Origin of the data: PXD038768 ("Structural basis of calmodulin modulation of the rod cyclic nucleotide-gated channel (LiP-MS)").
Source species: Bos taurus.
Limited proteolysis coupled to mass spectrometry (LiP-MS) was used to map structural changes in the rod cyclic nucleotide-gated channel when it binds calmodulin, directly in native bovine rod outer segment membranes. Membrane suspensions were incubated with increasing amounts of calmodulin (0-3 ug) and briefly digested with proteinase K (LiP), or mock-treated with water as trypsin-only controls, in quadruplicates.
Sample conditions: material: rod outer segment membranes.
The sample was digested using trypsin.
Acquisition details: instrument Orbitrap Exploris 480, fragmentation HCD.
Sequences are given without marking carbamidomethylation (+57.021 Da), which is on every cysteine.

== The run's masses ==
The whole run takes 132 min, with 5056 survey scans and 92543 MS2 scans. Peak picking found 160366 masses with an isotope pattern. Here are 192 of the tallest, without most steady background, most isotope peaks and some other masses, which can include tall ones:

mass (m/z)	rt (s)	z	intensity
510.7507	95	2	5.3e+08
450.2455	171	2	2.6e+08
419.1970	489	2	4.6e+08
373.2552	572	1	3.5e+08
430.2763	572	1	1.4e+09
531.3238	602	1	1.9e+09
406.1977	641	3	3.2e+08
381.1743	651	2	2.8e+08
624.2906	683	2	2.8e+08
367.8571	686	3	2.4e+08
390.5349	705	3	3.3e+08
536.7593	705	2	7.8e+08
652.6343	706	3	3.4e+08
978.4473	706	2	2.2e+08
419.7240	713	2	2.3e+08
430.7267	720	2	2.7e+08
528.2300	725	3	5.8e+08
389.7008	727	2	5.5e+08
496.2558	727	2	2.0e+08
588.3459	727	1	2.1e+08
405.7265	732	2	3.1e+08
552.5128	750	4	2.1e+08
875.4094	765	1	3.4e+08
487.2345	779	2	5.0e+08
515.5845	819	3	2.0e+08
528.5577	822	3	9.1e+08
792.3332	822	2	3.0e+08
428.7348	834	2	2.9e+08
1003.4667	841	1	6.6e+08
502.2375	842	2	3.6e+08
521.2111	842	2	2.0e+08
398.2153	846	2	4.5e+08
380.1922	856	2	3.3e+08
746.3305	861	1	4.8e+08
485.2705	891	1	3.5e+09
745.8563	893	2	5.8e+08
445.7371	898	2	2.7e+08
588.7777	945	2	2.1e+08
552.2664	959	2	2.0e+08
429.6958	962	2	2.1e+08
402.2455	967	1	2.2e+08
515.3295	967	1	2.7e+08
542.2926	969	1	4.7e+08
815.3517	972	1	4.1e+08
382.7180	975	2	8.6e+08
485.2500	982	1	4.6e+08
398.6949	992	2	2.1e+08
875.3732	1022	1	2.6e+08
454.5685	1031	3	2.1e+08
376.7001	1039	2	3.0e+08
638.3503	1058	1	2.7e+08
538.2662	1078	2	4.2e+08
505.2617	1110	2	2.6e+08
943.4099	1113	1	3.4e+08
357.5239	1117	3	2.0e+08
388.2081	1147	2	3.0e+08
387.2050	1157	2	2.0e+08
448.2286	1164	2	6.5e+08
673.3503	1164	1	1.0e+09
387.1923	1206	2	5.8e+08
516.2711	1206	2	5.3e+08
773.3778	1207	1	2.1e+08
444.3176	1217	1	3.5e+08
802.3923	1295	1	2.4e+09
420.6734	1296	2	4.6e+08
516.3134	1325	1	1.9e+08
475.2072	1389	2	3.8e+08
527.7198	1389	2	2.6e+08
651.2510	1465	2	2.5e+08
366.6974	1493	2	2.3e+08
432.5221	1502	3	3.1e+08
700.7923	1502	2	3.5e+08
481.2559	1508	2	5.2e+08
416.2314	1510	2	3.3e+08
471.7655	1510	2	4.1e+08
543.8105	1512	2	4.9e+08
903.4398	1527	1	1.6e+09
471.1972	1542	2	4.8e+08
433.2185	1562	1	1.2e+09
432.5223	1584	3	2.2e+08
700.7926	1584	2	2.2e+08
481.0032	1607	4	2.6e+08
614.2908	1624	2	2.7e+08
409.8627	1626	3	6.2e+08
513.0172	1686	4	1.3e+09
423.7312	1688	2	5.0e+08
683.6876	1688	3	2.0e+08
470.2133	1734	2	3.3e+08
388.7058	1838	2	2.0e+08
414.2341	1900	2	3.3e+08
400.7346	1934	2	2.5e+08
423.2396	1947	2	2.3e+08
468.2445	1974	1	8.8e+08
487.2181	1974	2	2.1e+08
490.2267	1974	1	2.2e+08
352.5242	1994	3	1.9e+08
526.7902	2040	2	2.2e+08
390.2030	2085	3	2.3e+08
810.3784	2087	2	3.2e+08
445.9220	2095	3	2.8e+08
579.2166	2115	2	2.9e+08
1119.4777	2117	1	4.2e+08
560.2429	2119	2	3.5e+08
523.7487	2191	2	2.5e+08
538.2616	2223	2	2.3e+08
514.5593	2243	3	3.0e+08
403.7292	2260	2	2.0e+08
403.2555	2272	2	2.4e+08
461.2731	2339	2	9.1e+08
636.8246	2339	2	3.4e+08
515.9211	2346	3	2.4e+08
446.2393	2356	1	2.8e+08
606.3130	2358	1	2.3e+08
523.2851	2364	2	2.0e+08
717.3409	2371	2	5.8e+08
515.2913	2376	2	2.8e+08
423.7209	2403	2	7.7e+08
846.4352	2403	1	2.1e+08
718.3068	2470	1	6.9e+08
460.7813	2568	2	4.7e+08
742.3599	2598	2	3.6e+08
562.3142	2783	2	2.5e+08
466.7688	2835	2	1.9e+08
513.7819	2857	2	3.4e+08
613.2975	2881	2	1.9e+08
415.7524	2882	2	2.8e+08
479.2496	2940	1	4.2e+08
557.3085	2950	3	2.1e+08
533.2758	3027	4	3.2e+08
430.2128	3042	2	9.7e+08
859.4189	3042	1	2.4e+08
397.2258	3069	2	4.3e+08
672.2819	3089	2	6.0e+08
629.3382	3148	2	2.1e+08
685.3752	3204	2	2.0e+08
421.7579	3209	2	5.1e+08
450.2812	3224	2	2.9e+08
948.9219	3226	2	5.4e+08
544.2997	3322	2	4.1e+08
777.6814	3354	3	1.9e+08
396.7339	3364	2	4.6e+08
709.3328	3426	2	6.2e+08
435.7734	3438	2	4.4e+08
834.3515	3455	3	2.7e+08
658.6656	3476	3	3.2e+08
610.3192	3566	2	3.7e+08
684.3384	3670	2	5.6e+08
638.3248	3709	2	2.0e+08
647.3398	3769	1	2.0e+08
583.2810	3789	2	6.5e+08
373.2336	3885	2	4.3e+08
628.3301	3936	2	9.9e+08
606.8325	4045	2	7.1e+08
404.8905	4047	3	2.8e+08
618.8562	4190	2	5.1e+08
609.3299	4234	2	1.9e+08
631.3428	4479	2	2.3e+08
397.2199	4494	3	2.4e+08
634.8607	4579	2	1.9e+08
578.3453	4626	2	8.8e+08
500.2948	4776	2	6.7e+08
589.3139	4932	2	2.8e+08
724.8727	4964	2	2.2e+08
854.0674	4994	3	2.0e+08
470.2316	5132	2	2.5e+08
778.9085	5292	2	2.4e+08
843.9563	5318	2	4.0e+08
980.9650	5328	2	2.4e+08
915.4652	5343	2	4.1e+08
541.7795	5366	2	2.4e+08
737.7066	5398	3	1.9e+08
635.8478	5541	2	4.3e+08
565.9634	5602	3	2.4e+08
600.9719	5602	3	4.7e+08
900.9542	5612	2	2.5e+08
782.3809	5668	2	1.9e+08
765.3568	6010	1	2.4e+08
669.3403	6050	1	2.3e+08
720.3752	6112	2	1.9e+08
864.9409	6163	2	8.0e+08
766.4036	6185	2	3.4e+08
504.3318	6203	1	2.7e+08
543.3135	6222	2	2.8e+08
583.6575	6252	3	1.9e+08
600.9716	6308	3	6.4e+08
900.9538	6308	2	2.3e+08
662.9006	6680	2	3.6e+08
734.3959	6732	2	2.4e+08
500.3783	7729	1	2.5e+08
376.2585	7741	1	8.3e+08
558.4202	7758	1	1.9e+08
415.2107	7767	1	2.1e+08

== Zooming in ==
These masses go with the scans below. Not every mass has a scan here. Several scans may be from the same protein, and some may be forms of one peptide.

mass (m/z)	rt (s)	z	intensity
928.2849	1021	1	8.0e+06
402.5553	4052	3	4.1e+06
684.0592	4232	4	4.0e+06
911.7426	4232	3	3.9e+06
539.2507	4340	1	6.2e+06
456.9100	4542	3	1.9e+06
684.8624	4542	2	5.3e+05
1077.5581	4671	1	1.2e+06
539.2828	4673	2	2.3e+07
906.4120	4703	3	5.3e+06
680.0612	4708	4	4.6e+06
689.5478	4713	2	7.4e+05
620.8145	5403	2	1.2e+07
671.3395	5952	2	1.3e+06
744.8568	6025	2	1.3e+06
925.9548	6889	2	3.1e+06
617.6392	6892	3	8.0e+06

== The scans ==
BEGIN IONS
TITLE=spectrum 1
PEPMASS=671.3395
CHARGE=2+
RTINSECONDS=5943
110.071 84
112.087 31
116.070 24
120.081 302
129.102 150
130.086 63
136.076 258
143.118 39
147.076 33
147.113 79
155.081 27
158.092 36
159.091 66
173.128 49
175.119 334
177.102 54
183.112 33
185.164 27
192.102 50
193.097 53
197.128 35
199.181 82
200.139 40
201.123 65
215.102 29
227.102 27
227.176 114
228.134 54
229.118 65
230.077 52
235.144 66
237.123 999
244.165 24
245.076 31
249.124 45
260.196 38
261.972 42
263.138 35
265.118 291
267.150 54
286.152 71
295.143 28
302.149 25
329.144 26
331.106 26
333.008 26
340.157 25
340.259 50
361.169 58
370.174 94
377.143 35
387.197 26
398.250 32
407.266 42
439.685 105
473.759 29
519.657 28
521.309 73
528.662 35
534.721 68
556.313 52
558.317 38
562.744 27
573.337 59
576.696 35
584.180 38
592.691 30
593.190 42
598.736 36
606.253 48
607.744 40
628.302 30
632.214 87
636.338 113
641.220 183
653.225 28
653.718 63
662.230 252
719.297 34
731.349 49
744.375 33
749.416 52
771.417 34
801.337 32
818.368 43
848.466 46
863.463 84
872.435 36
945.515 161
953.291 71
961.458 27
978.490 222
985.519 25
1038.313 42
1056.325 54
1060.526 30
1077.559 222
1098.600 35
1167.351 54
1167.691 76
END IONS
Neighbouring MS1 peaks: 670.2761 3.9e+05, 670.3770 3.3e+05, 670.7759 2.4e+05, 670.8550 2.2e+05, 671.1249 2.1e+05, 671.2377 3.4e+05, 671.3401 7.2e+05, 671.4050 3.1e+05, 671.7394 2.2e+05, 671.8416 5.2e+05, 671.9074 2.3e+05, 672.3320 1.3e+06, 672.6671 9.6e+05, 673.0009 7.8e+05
Candidate: TYVDNIDNFLK
Estimated confidence: secure
Alternatives: none in contention
Labelled peaks: 147.11: y1, 260.20: y2, 407.27: y3, 521.31: y4, 636.34: y5, 749.42: y6, 863.46: y7, 978.49: y8, 1077.56: y9, 265.12: b2, 129.10: y1-H2O, 130.09: y1-NH3, 961.46: y8-NH3, 1060.53: y9-NH3, 237.12: a2, 329.14: int. VDN, 377.14: int. DNF, 120.08: Imm-F, 136.08: Imm-Y

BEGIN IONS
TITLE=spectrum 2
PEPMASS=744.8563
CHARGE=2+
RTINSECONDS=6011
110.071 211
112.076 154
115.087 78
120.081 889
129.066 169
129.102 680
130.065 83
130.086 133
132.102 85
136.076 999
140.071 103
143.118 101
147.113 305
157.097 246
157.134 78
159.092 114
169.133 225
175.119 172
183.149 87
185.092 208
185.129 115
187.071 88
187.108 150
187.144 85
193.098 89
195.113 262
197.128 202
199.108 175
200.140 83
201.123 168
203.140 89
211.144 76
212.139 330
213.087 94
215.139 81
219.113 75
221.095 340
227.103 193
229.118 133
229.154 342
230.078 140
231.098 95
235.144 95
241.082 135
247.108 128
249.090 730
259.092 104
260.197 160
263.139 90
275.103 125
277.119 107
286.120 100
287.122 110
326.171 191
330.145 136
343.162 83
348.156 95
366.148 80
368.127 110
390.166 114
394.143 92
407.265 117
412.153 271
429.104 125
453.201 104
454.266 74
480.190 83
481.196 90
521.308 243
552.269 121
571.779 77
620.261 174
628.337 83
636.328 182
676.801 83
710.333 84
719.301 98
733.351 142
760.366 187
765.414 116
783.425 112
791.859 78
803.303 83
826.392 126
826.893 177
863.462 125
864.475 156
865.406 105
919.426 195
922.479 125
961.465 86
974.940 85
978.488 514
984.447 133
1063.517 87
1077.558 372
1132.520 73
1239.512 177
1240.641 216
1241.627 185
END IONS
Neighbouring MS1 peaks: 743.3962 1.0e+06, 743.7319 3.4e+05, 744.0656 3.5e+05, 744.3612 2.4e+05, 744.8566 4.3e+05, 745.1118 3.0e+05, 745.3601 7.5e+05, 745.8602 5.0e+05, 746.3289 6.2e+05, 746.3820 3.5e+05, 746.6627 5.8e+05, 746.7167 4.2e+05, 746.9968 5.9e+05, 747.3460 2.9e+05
Against scan 1, this peptide measures about 147.03 Da heavier. Shared peaks include scan 1's y1, y2, y3, y4, y7, y8 and y9. Shifted by that mass: scan 1's b2 to 412.15 (b3 here).
Candidate: M[+15.9949]TYVDNIDNFLK
Estimated confidence: secure
Alternatives: none in contention
Labelled peaks: 147.11: y1, 260.20: y2, 407.27: y3, 521.31: y4, 863.46: y7, 978.49: y8, 1077.56: y9, 249.09: b2, 412.15: b3, 129.10: y1-H2O, 130.09: y1-NH3, 961.47: y8-NH3, 185.09: b2-CH4SO, 348.16: b3-CH4SO, 394.14: b3-H2O, 221.10: a2, 343.16: int. DNI, 120.08: Imm-F, 136.08: Imm-Y

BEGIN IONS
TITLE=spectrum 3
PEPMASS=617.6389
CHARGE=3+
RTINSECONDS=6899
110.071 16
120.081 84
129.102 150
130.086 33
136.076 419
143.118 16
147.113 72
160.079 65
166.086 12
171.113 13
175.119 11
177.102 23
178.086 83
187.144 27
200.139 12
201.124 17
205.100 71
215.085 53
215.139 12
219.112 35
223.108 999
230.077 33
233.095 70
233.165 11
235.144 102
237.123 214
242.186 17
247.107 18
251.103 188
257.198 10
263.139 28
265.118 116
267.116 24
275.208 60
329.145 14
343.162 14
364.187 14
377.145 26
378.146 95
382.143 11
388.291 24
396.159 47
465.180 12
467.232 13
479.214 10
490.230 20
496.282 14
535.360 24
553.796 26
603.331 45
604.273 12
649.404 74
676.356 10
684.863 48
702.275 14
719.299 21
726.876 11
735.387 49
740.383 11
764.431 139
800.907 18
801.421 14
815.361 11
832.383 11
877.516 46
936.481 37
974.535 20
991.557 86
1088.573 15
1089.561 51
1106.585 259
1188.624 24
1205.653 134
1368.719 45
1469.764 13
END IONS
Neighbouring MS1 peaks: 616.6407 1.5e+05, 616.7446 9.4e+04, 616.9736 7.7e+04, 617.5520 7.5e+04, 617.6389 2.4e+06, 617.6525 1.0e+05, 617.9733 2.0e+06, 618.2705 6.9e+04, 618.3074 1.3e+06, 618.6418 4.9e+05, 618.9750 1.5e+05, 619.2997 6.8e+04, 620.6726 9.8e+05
Candidate: SYMTYVDNIDNFLKK
Estimated confidence: secure
Alternatives: none in contention
Labelled peaks: 147.11: y1, 275.21: y2, 388.29: y3, 535.36: y4, 649.40: y5, 764.43: y6, 877.52: y7, 991.56: y8, 496.28: y8++, 1106.59: y9, 553.80: y9++, 1205.65: y10, 603.33: y10++, 1368.72: y11, 684.86: y11++, 1469.76: y12, 735.39: y12++, 800.91: y13++, 251.10: b2, 382.14: b3, 129.10: y1-H2O, 130.09: y1-NH3, 257.20: y2-H2O, 974.54: y8-NH3, 1088.57: y9-H2O, 1089.56: y9-NH3, 1188.62: y10-NH3, 726.88: y12-NH3++, 233.10: b2-H2O, 465.18: b4-H2O, 223.11: a2, 230.08: int. DN, 235.14: int. YV-CO, 237.12: int. TY-CO, 242.19: int. LK, 247.11: int. TY-H2O, 263.14: int. YV, 265.12: int. TY, 329.15: int. VDN, 343.16: int. DNI, 364.19: int. TYV, 377.15: int. DNF, 378.15: int. YMT-H2O, 396.16: int. YMT, 479.21: int. TYVD, 490.23: int. IDNF, 120.08: Imm-F, 136.08: Imm-Y

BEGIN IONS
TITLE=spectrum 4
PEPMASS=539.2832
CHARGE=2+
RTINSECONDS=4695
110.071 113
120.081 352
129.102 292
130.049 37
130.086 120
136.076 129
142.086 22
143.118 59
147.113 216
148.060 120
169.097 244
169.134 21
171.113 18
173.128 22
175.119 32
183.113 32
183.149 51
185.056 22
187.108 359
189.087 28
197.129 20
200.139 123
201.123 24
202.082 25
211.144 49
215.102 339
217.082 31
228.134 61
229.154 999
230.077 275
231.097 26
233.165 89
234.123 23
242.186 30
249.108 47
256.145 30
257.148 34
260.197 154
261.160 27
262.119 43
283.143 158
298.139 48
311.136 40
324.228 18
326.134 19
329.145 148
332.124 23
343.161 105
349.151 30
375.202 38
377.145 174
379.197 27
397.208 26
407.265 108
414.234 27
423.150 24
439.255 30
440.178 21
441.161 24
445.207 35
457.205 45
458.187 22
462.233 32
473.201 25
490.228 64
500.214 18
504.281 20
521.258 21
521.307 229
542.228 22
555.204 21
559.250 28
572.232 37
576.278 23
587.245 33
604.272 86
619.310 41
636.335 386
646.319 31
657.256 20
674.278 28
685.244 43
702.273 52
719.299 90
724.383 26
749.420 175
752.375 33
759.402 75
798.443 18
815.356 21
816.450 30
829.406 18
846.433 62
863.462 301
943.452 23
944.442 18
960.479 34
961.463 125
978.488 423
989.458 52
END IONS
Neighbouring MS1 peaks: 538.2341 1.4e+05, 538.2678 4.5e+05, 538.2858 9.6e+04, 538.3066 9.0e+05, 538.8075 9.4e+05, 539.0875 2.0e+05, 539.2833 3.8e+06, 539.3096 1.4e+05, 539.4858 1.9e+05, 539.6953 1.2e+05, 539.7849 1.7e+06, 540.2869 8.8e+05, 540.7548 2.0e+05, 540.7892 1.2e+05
Relative to scan 1, the neutral mass is about 264.11 Da lighter. Recurring here: scan 1's y1, y2, y3, y4, y5, y6, y7 and y8.
Candidate: VDNIDNFLK
Estimated confidence: secure
Alternatives: none in contention
Labelled peaks: 147.11: y1, 260.20: y2, 407.27: y3, 521.31: y4, 261.16: y4++, 636.34: y5, 749.42: y6, 863.46: y7, 978.49: y8, 215.10: b2, 329.15: b3, 129.10: y1-H2O, 130.09: y1-NH3, 242.19: y2-H2O, 504.28: y4-NH3, 619.31: y5-NH3, 846.43: y7-NH3, 960.48: y8-H2O, 961.46: y8-NH3, 311.14: b3-H2O, 187.11: a2, 200.14: int. NI-CO, 202.08: int. DN-CO, 228.13: int. NI, 230.08: int. DN, 234.12: int. NF-CO, 262.12: int. NF, 343.16: int. DNI, 375.20: int. NFL, 377.15: int. DNF, 457.21: int. NIDN, 458.19: int. DNID, 490.23: int. IDNF, 120.08: Imm-F

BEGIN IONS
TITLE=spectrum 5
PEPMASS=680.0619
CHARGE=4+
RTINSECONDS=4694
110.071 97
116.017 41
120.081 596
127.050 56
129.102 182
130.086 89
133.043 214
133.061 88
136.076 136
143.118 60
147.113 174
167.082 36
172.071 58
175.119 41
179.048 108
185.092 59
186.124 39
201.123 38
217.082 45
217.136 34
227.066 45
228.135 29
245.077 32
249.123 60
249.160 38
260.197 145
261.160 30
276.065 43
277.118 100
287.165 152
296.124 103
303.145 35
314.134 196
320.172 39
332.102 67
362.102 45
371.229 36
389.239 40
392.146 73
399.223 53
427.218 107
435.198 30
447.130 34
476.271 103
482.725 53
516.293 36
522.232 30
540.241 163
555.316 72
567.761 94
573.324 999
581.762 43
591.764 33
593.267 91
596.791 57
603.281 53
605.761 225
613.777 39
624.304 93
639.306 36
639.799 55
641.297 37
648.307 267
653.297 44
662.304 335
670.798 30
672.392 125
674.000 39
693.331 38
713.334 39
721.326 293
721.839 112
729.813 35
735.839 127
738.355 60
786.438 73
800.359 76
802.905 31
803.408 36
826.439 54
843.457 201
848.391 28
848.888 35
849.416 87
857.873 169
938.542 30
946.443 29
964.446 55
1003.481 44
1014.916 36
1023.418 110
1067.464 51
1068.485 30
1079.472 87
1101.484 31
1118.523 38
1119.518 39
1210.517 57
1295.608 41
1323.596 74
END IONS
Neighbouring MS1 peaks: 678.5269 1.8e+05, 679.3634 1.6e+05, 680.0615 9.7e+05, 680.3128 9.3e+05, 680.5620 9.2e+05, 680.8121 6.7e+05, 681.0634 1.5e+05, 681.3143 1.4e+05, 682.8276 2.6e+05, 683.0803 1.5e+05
Candidate: YRDSAQKDDMIFEDCGNVPSELK
Estimated confidence: secure
Alternatives: none in contention
Labelled peaks: 147.11: y1, 260.20: y2, 389.24: y3, 476.27: y4, 573.32: y5, 287.17: y5++, 672.39: y6, 786.44: y7, 843.46: y8, 1003.48: y9, 1118.52: y10, 320.17: b2, 435.20: b3, 522.23: b4, 593.27: b5, 721.33: b6, 849.42: b7, 964.45: b8, 482.73: b8++, 1079.47: b9, 540.24: b9++, 1210.52: b10, 605.76: b10++, 1323.60: b11, 662.30: b11++, 735.84: b12++, 800.36: b13++, 857.87: b14++, 1023.42: b17++, 129.10: y1-H2O, 130.09: y1-NH3, 371.23: y3-H2O, 555.32: y5-H2O, 1101.48: y10-NH3, 303.15: b2-NH3, 946.44: b8-H2O, 653.30: b11-H2O++, 1014.92: b17-NH3++, 693.33: a6, 1295.61: a11, 167.08: int. PS-H2O, 172.07: int. GN, 185.09: int. PS, 217.08: int. SE, 227.07: int. ED-H2O, 245.08: int. ED, 249.12: int. FE-CO, 261.16: int. IF, 276.07: int. DC, 277.12: int. FE, 296.12: int. PSE-H2O, 314.13: int. PSE, 332.10: int. CGN, 362.10: int. DDM, 392.15: int. FED, 427.22: int. PSEL, 447.13: int. DCGN, 120.08: Imm-F, 133.04: Imm-C(cam), 136.08: Imm-Y, 1119.52: y10 isotope

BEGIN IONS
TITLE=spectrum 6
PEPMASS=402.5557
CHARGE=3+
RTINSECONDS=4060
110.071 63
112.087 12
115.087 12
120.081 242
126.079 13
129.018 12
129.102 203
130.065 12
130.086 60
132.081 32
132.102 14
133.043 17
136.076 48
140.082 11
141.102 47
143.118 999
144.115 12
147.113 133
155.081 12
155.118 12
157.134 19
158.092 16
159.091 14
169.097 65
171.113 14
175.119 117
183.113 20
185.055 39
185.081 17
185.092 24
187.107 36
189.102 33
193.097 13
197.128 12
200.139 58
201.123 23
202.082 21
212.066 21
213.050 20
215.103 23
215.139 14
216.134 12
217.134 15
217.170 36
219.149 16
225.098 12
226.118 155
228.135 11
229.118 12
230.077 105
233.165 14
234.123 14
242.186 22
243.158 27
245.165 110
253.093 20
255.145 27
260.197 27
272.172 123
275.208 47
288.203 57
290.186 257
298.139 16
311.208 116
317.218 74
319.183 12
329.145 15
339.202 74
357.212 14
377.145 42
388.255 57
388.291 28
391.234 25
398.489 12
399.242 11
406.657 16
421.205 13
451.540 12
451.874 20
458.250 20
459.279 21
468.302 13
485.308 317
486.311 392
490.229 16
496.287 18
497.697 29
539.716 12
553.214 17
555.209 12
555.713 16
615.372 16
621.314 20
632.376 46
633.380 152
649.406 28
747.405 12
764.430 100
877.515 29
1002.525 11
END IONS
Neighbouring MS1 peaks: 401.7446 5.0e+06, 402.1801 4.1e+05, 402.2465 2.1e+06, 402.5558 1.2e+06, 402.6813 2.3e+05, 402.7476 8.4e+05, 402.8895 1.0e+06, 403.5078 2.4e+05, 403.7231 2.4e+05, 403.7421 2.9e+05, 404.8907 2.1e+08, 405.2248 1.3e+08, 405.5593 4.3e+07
Relative to scan 4, the neutral mass is about 128.09 Da heavier. The peaks in common include scan 4's b2, b3 and y1. Shifted by that mass: scan 4's y2 to 388.29 (y3 here), y4 to 649.41 (y5 here), y5 to 764.43 (y6 here), y6 to 877.52 (y7 here).
Candidate: VDNIDNFLKK
Estimated confidence: probable
Alternatives: none in contention
Labelled peaks: 147.11: y1, 275.21: y2, 388.29: y3, 649.41: y5, 764.43: y6, 877.52: y7, 496.29: y8++, 215.10: b2, 329.15: b3, 129.10: y1-H2O, 130.09: y1-NH3, 632.38: y5-NH3, 747.41: y6-NH3, 187.11: a2, 120.08: Imm-F

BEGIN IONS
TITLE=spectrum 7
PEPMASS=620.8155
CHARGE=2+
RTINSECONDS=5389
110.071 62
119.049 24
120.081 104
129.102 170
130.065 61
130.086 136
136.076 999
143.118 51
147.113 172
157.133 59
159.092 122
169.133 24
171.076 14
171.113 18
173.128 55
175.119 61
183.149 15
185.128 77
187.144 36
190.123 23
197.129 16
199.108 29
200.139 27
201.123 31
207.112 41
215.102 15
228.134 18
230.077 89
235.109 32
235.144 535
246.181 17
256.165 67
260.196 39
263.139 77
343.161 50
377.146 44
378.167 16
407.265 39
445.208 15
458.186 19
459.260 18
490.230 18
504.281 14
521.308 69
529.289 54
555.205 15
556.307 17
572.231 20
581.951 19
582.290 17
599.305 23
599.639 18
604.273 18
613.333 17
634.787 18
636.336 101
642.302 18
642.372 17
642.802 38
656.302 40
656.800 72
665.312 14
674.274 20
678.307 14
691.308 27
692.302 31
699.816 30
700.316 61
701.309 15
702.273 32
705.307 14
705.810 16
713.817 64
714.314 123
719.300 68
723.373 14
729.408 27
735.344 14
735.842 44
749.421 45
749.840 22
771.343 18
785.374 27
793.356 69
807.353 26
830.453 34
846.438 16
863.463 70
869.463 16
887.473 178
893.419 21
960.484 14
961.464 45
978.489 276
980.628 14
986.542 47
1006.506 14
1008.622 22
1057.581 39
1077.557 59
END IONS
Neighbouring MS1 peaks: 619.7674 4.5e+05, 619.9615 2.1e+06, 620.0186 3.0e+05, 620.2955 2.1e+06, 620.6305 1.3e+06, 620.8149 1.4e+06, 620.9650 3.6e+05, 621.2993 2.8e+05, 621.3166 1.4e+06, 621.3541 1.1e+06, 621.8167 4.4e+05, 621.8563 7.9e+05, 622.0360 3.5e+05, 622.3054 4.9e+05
Compared with scan 1, this peptide measures about 101.05 Da lighter. Recurring here: scan 1's y2, y3, y4, y5, y6, y7, y8 and y9.
Candidate: YVDNIDNFLK
Estimated confidence: secure
Alternatives: none in contention
Labelled peaks: 147.11: y1, 260.20: y2, 407.27: y3, 521.31: y4, 636.34: y5, 749.42: y6, 863.46: y7, 978.49: y8, 1077.56: y9, 263.14: b2, 378.17: b3, 129.10: y1-H2O, 130.09: y1-NH3, 504.28: y4-NH3, 846.44: y7-NH3, 960.48: y8-H2O, 961.46: y8-NH3, 235.14: a2, 200.14: int. NI-CO, 215.10: int. VD, 228.13: int. NI, 230.08: int. DN, 343.16: int. DNI, 377.15: int. DNF, 458.19: int. DNID, 490.23: int. IDNF, 120.08: Imm-F, 136.08: Imm-Y

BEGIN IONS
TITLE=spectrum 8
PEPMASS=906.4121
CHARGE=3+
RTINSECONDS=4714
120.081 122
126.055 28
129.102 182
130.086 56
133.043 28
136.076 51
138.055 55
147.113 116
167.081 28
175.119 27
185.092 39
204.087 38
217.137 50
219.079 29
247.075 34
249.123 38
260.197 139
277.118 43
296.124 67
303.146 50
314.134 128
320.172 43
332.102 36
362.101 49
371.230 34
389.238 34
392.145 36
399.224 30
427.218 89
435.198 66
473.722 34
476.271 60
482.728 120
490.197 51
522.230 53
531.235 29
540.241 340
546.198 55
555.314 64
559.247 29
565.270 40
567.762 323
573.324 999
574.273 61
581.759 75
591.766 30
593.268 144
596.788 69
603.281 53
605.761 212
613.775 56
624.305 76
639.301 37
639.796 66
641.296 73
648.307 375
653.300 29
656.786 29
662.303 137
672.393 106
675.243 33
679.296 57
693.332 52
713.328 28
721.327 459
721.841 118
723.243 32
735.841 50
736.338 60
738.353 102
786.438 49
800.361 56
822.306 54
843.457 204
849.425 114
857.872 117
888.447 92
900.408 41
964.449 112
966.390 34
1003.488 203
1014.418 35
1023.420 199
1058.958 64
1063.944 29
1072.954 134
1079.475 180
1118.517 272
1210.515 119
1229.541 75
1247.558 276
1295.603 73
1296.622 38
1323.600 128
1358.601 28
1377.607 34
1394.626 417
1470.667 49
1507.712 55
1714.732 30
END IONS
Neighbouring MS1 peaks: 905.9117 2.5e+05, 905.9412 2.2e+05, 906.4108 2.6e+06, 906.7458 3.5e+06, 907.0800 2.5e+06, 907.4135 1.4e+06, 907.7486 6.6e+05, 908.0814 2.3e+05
Same neutral mass as scan 5, in a different charge state and at about the same time. Recurring here: scan 5's y3, y4, y5, y6, y7, y8, y9 and y10.
Candidate: YRDSAQKDDMIFEDCGNVPSELK
Estimated confidence: secure
Alternatives: none in contention
Labelled peaks: 147.11: y1, 260.20: y2, 389.24: y3, 476.27: y4, 573.32: y5, 672.39: y6, 786.44: y7, 843.46: y8, 1003.49: y9, 1118.52: y10, 1247.56: y11, 1394.63: y12, 1507.71: y13, 320.17: b2, 435.20: b3, 522.23: b4, 593.27: b5, 721.33: b6, 849.43: b7, 964.45: b8, 482.73: b8++, 1079.48: b9, 540.24: b9++, 1210.52: b10, 605.76: b10++, 1323.60: b11, 662.30: b11++, 1470.67: b12, 735.84: b12++, 800.36: b13++, 1714.73: b14, 857.87: b14++, 966.39: b16++, 1023.42: b17++, 1072.95: b18++, 129.10: y1-H2O, 130.09: y1-NH3, 371.23: y3-H2O, 555.31: y5-H2O, 1377.61: y12-NH3, 303.15: b2-NH3, 473.72: b8-H2O++, 531.24: b9-H2O++, 653.30: b11-H2O++, 1014.42: b17-H2O++, 1063.94: b18-H2O++, 565.27: a5, 693.33: a6, 1295.60: a11, 900.41: p-H2O+++, 167.08: int. PS-H2O, 185.09: int. PS, 219.08: int. DM-CO, 247.08: int. DM, 249.12: int. FE-CO, 277.12: int. FE, 296.12: int. PSE-H2O, 314.13: int. PSE, 332.10: int. CGN, 362.10: int. DDM, 392.15: int. FED, 427.22: int. PSEL, 490.20: int. KDDM, 120.08: Imm-F, 133.04: Imm-C(cam), 136.08: Imm-Y, 736.34: b12++ isotope

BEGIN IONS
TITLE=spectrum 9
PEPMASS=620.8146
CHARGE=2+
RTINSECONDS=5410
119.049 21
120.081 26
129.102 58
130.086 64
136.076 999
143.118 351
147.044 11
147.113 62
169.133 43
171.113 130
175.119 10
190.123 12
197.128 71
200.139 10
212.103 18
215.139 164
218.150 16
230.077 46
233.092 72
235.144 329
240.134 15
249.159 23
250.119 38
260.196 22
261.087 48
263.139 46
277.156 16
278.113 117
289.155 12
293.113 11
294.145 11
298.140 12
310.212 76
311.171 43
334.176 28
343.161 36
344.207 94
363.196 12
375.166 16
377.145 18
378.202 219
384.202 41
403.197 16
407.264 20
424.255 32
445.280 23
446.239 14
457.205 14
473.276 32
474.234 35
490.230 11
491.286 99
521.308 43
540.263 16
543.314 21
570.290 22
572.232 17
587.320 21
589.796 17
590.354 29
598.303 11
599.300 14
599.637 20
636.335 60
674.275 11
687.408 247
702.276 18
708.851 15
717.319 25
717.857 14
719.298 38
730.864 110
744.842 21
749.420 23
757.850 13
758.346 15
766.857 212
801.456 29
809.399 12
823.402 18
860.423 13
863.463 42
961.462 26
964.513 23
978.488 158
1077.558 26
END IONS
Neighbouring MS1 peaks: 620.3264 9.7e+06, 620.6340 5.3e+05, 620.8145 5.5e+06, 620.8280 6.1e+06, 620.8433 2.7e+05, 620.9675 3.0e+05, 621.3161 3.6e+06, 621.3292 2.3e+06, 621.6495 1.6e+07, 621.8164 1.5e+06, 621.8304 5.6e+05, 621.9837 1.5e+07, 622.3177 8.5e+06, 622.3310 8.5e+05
Same precursor as scan 7 and at about the same time. The peaks in common include scan 7's y2, y3, y4, y5, y6, y7, y8 and y9.
Candidate: YVDNIDNFLK
Estimated confidence: secure
Alternatives: none in contention
Labelled peaks: 147.11: y1, 260.20: y2, 407.26: y3, 521.31: y4, 636.34: y5, 749.42: y6, 863.46: y7, 978.49: y8, 1077.56: y9, 263.14: b2, 129.10: y1-H2O, 130.09: y1-NH3, 961.46: y8-NH3, 235.14: a2, 343.16: int. DNI, 377.15: int. DNF, 457.21: int. NIDN, 490.23: int. IDNF, 120.08: Imm-F, 136.08: Imm-Y

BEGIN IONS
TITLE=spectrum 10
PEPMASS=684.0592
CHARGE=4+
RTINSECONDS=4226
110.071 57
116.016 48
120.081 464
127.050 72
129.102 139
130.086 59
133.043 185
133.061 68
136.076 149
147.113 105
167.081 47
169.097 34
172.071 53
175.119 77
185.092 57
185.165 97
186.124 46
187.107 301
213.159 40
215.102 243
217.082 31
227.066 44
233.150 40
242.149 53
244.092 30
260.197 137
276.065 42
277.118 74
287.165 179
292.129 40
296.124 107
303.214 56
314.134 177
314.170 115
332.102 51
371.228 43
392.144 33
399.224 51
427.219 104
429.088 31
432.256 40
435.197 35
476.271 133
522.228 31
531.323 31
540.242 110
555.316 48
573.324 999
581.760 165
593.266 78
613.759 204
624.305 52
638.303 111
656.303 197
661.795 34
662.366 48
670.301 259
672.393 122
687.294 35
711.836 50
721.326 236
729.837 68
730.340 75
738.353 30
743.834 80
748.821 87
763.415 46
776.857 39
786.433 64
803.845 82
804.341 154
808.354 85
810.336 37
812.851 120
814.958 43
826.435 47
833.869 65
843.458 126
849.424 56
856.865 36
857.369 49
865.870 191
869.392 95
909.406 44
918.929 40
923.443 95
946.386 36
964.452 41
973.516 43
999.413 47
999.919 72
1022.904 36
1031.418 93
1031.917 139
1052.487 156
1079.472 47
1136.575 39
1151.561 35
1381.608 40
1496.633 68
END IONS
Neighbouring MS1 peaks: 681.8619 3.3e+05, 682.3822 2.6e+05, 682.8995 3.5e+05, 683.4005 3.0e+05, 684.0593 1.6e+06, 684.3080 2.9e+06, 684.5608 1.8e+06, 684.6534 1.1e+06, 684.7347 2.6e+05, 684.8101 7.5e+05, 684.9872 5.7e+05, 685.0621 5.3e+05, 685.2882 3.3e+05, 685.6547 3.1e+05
Relative to scan 5, this peptide measures about 15.99 Da heavier. Shared peaks include that scan's y1, y2, y4, y5, y5++, y6, y7 and y8. Shifted by that mass, divided by the ion's charge: that scan's b10++ to 613.76, b11++ to 670.30, b12++ to 743.83, b13++ to 808.35, b14++ to 865.87.
Candidate: YRDSAQKDDM[+15.9949]IFEDCGNVPSELK
Estimated confidence: secure
Alternatives: none in contention
Labelled peaks: 147.11: y1, 260.20: y2, 476.27: y4, 573.32: y5, 287.17: y5++, 672.39: y6, 786.43: y7, 843.46: y8, 435.20: b3, 522.23: b4, 593.27: b5, 721.33: b6, 849.42: b7, 964.45: b8, 1079.47: b9, 540.24: b9++, 613.76: b10++, 670.30: b11++, 743.83: b12++, 808.35: b13++, 865.87: b14++, 1031.42: b17++, 129.10: y1-H2O, 130.09: y1-NH3, 371.23: y3-H2O, 555.32: y5-H2O, 826.44: y8-NH3, 856.87: b14-H2O++, 1022.90: b17-NH3++, 167.08: int. PS-H2O, 172.07: int. GN, 185.09: int. PS, 217.08: int. SE, 276.07: int. DC, 277.12: int. FE, 296.12: int. PSE-H2O, 314.13: int. PSE, 332.10: int. CGN, 392.14: int. FED, 427.22: int. PSEL, 120.08: Imm-F, 133.04: Imm-C(cam), 136.08: Imm-Y, 857.37: b14-H2O++ isotope, 1031.92: b17++ isotope

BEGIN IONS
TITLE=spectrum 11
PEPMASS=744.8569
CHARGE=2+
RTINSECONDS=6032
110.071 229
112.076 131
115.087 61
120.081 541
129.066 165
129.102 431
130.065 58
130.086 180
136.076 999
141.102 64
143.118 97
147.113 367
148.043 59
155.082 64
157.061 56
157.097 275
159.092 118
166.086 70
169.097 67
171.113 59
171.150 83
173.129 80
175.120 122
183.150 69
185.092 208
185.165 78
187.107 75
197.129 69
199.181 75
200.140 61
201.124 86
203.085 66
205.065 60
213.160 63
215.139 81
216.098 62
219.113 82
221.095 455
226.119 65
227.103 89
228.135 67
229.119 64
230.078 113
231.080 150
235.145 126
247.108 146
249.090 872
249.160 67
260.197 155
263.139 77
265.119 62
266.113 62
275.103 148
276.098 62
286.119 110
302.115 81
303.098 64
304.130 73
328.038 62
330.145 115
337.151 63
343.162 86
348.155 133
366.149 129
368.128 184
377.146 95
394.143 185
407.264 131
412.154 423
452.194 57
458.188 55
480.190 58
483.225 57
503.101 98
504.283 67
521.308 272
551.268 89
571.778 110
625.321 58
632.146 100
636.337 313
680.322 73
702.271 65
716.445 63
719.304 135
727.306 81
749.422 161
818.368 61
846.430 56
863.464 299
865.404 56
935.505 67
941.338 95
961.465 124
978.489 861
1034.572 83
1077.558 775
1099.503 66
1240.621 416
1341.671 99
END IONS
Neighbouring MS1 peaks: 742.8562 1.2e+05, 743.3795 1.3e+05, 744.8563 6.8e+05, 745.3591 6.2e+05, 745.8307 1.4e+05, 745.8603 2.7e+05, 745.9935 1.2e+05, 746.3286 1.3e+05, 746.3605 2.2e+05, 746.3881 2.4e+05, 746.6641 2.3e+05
Same precursor as scan 2 and at about the same time. Shared peaks include scan 2's b3, y1, y2, y3, y4, y7, y8 and y9.
Candidate: M[+15.9949]TYVDNIDNFLK
Estimated confidence: secure
Alternatives: none in contention
Labelled peaks: 147.11: y1, 260.20: y2, 407.26: y3, 521.31: y4, 636.34: y5, 749.42: y6, 863.46: y7, 978.49: y8, 1077.56: y9, 1240.62: y10, 1341.67: y11, 249.09: b2, 412.15: b3, 129.10: y1-H2O, 130.09: y1-NH3, 504.28: y4-NH3, 846.43: y7-NH3, 961.47: y8-NH3, 185.09: b2-CH4SO, 231.08: b2-H2O, 348.16: b3-CH4SO, 394.14: b3-H2O, 221.10: a2, 200.14: int. NI-CO, 201.12: int. ID-CO, 228.14: int. NI, 229.12: int. ID, 230.08: int. DN, 235.15: int. YV-CO, 247.11: int. TY-H2O, 263.14: int. YV, 265.12: int. TY, 343.16: int. DNI, 377.15: int. DNF, 458.19: int. DNID, 120.08: Imm-F, 136.08: Imm-Y

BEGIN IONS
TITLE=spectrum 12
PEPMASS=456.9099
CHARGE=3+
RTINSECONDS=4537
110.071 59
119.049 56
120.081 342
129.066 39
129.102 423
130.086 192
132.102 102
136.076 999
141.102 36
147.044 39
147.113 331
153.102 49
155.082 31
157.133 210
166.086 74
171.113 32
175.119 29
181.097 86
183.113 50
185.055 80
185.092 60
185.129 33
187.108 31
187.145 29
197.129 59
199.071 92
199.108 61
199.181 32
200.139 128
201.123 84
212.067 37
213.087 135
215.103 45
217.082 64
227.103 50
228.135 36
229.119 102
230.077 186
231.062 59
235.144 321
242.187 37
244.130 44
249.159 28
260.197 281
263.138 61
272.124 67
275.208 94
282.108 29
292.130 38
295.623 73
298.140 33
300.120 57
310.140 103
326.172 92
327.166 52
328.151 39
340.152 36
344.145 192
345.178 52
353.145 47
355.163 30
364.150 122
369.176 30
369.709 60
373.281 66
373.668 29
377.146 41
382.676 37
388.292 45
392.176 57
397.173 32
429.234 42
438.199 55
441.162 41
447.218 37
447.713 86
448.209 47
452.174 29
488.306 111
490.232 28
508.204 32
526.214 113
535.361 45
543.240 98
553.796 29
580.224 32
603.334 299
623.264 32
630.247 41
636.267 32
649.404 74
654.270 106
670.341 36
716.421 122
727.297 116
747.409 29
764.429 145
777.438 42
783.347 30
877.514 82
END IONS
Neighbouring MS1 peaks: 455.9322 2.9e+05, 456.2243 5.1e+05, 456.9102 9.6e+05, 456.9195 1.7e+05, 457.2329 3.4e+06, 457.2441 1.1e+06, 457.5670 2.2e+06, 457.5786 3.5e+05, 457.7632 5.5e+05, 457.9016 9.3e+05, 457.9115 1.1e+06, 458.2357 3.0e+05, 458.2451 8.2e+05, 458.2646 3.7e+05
Relative to scan 7, the neutral mass is about 128.09 Da heavier. The peaks in common include scan 7's b2 and y1. Moved by the same mass: that scan's y2 to 388.29 (y3 here), y3 to 535.36 (y4 here), y4 to 649.40 (y5 here), y5 to 764.43 (y6 here), y6 to 877.51 (y7 here).
Candidate: YVDNIDNFLKK
Estimated confidence: secure
Alternatives: none in contention
Labelled peaks: 147.11: y1, 275.21: y2, 388.29: y3, 535.36: y4, 649.40: y5, 764.43: y6, 877.51: y7, 553.80: y9++, 603.33: y10++, 263.14: b2, 129.10: y1-H2O, 130.09: y1-NH3, 747.41: y6-NH3, 235.14: a2, 377.15: int. DNF, 490.23: int. IDNF, 120.08: Imm-F, 136.08: Imm-Y

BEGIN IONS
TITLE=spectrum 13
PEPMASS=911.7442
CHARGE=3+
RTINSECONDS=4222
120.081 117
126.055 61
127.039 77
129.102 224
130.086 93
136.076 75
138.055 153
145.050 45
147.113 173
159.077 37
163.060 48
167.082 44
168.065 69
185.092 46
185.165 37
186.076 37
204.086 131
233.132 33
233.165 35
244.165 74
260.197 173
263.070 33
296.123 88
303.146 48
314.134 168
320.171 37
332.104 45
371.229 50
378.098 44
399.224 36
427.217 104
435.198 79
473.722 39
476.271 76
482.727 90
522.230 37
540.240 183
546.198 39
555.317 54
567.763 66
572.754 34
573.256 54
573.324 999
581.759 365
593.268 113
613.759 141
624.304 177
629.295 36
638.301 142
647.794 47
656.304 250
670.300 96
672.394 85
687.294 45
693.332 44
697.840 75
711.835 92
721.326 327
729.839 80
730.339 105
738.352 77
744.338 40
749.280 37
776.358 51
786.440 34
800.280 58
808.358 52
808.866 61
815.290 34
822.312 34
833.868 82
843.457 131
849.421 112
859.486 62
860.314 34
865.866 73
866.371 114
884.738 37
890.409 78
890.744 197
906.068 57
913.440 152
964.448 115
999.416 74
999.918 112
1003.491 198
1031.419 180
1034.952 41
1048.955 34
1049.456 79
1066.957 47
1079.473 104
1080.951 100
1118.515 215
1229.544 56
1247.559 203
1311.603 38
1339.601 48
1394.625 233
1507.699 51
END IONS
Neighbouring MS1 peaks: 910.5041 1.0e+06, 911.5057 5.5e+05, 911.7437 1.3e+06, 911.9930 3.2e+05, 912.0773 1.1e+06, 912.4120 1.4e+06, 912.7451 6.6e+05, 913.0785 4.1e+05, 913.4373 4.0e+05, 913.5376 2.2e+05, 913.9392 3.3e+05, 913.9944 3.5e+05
The same neutral mass as scan 10, at another charge and at about the same time. Shared peaks include that scan's b17++, y1, y2, y4, y5, y6, y7 and y8.
Candidate: YRDSAQKDDM[+15.9949]IFEDCGNVPSELK
Estimated confidence: secure
Alternatives: none in contention
Labelled peaks: 147.11: y1, 260.20: y2, 476.27: y4, 573.32: y5, 672.39: y6, 786.44: y7, 843.46: y8, 1003.49: y9, 1118.52: y10, 1247.56: y11, 1394.63: y12, 1507.70: y13, 320.17: b2, 435.20: b3, 522.23: b4, 593.27: b5, 721.33: b6, 849.42: b7, 964.45: b8, 482.73: b8++, 1079.47: b9, 540.24: b9++, 613.76: b10++, 1339.60: b11, 670.30: b11++, 808.36: b13++, 865.87: b14++, 1031.42: b17++, 1080.95: b18++, 129.10: y1-H2O, 130.09: y1-NH3, 371.23: y3-H2O, 555.32: y5-H2O, 1229.54: y11-H2O, 303.15: b2-NH3, 473.72: b8-H2O++, 693.33: a6, 1311.60: a11, 890.41: p-CH4SO+++, 906.07: p-NH3+++, 159.08: int. SA, 167.08: int. PS-H2O, 185.09: int. PS, 263.07: int. DM[+15.9949], 296.12: int. PSE-H2O, 314.13: int. PSE, 332.10: int. CGN, 378.10: int. DDM[+15.9949], 427.22: int. PSEL, 120.08: Imm-F, 136.08: Imm-Y, 808.87: b13++ isotope, 866.37: b14++ isotope, 890.74: p-CH4SO+++ isotope

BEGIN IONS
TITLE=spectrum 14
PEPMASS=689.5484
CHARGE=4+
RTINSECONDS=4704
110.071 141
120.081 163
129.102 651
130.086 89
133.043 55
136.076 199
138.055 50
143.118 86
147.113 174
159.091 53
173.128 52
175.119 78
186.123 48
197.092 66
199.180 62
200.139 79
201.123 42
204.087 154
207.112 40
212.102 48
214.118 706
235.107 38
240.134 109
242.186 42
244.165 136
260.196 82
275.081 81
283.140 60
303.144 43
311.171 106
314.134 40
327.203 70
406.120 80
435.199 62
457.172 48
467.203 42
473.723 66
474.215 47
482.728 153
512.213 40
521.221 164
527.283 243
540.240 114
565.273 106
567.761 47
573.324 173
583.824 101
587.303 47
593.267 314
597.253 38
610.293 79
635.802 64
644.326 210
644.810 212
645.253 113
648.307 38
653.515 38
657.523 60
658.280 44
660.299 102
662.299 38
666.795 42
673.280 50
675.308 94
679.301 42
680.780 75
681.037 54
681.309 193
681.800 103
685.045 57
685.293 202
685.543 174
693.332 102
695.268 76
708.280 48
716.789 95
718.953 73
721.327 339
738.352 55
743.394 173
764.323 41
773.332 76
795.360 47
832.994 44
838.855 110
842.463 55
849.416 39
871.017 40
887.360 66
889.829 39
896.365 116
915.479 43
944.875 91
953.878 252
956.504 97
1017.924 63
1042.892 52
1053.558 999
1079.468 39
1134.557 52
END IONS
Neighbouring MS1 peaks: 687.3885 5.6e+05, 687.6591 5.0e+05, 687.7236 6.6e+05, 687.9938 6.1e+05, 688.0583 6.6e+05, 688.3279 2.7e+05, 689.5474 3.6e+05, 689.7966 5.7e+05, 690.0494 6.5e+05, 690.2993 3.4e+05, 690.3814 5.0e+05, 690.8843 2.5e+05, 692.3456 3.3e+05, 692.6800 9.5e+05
Compared with scan 5, the neutral mass is about 37.95 Da heavier. The peaks in common include that scan's b7, b8++, b9, b9++, b11++, y1, y2 and y5.
Candidate: YRDSAQKDDMIFEDCGNVPSELK plus a potassium ion in place of a proton (+37.956 Da), site not determined
Estimated confidence: probable
Alternatives: none in contention
Labelled peaks: 147.11: y1, 260.20: y2, 573.32: y5, 716.79: y12++, 773.33: y13++, 838.86: y14++, 896.37: y15++, 953.88: y16++, 1017.92: y17++, 435.20: b3, 593.27: b5, 721.33: b6, 849.42: b7, 482.73: b8++, 1079.47: b9, 540.24: b9++, 662.30: b11++, 695.27: b17+++, 129.10: y1-H2O, 130.09: y1-NH3, 242.19: y2-H2O, 708.28: y12-NH3++, 764.32: y13-H2O++, 887.36: y15-H2O++, 944.88: y16-H2O++, 303.14: b2-NH3, 473.72: b8-H2O++, 474.22: b8-NH3++, 597.25: b10-NH3++, 565.27: a5, 693.33: a6, 685.05: p-H2O++++, 685.29: p-NH3++++, 311.17: int. NVP, 314.13: int. PSE, 120.08: Imm-F, 133.04: Imm-C(cam), 136.08: Imm-Y, 685.54: p-NH3++++ isotope

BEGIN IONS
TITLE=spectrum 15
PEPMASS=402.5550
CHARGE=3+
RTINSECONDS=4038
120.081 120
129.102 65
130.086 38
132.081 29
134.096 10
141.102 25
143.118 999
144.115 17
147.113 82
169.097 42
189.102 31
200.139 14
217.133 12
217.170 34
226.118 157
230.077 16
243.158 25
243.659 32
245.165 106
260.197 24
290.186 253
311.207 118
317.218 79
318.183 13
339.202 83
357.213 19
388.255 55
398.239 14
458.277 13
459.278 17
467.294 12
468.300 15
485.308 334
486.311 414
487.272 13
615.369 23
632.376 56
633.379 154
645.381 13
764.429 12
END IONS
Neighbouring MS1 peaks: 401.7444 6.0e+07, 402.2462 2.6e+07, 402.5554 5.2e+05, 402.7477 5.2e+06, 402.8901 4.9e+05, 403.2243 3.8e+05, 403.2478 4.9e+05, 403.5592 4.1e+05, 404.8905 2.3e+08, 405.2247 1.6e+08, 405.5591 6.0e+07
Candidate: VDNIDNFLKK
Estimated confidence: uncertain
Alternatives: none in contention
Labelled peaks: 147.11: y1, 764.43: y6, 129.10: y1-H2O, 130.09: y1-NH3, 632.38: y5-NH3, 487.27: y8-H2O++, 120.08: Imm-F

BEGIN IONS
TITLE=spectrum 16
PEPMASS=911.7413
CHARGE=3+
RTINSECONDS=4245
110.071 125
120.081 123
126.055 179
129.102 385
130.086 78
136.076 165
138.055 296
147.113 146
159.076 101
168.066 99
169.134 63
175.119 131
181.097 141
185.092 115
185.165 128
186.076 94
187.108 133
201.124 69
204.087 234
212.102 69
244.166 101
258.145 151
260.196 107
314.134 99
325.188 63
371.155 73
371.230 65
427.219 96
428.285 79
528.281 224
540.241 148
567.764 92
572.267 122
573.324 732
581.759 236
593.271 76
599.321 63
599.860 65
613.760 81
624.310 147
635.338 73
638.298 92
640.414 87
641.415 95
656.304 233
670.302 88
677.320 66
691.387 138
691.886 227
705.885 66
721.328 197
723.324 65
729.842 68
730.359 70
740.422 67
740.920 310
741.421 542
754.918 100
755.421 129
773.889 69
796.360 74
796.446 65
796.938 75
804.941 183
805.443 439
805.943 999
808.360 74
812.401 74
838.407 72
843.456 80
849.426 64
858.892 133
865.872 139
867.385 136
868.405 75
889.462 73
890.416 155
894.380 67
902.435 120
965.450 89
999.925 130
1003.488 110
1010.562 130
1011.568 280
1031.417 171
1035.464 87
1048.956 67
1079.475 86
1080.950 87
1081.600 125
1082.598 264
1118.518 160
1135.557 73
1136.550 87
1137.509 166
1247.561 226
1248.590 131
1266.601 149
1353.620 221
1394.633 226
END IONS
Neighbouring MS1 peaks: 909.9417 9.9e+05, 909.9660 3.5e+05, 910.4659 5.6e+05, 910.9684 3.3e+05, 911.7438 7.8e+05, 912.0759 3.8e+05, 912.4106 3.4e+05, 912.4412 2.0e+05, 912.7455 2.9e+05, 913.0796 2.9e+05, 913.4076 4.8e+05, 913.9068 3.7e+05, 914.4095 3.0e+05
Same neutral mass as scan 10, in a different charge state and at about the same time. Recurring here: scan 10's b11++, b13++, b14++, b17++, y1, y2, y5 and y8.
Candidate: YRDSAQKDDM[+15.9949]IFEDCGNVPSELK
Estimated confidence: secure
Alternatives: none in contention
Labelled peaks: 147.11: y1, 260.20: y2, 573.32: y5, 843.46: y8, 1003.49: y9, 1118.52: y10, 1247.56: y11, 1394.63: y12, 593.27: b5, 721.33: b6, 849.43: b7, 1079.48: b9, 540.24: b9++, 613.76: b10++, 670.30: b11++, 808.36: b13++, 865.87: b14++, 1031.42: b17++, 1080.95: b18++, 129.10: y1-H2O, 130.09: y1-NH3, 371.23: y3-H2O, 890.42: p-CH4SO+++, 314.13: int. PSE, 427.22: int. PSEL, 120.08: Imm-F, 136.08: Imm-Y

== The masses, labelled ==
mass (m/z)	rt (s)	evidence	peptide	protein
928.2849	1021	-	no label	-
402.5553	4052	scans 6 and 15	VDNIDNFLKK	ATP1B1
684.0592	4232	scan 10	YRDSAQKDDM[+15.9949]IFEDCGNVPSELK	ATP1B1
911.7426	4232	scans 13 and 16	YRDSAQKDDM[+15.9949]IFEDCGNVPSELK	ATP1B1
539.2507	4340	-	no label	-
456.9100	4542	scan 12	YVDNIDNFLKK	ATP1B1
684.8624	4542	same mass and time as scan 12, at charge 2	YVDNIDNFLKK	ATP1B1
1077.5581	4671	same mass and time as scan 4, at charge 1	VDNIDNFLK	ATP1B1
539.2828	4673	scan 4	VDNIDNFLK	ATP1B1
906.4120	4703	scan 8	YRDSAQKDDMIFEDCGNVPSELK	ATP1B1
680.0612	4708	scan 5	YRDSAQKDDMIFEDCGNVPSELK	ATP1B1
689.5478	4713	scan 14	YRDSAQKDDMIFEDCGNVPSELK with a potassium ion in place of a proton (+37.956 Da) (unlocalised)	ATP1B1
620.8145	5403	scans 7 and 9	YVDNIDNFLK	ATP1B1
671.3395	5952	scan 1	TYVDNIDNFLK	ATP1B1
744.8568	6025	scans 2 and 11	M[+15.9949]TYVDNIDNFLK	ATP1B1
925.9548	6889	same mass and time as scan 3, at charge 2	SYMTYVDNIDNFLKK	ATP1B1
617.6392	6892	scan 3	SYMTYVDNIDNFLKK	ATP1B1

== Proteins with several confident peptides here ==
- Scans 1, 2, 3, 4, 5, 6, 7, 8, 9, 10, 11, 12, 13, 14 and 16: 8 peptides of Sodium/potassium-transporting ATPase subunit beta (ATP1B1, G3MWR4). These scans cover residues 97-134 of its 303 residues. Scan 15 may belong here too.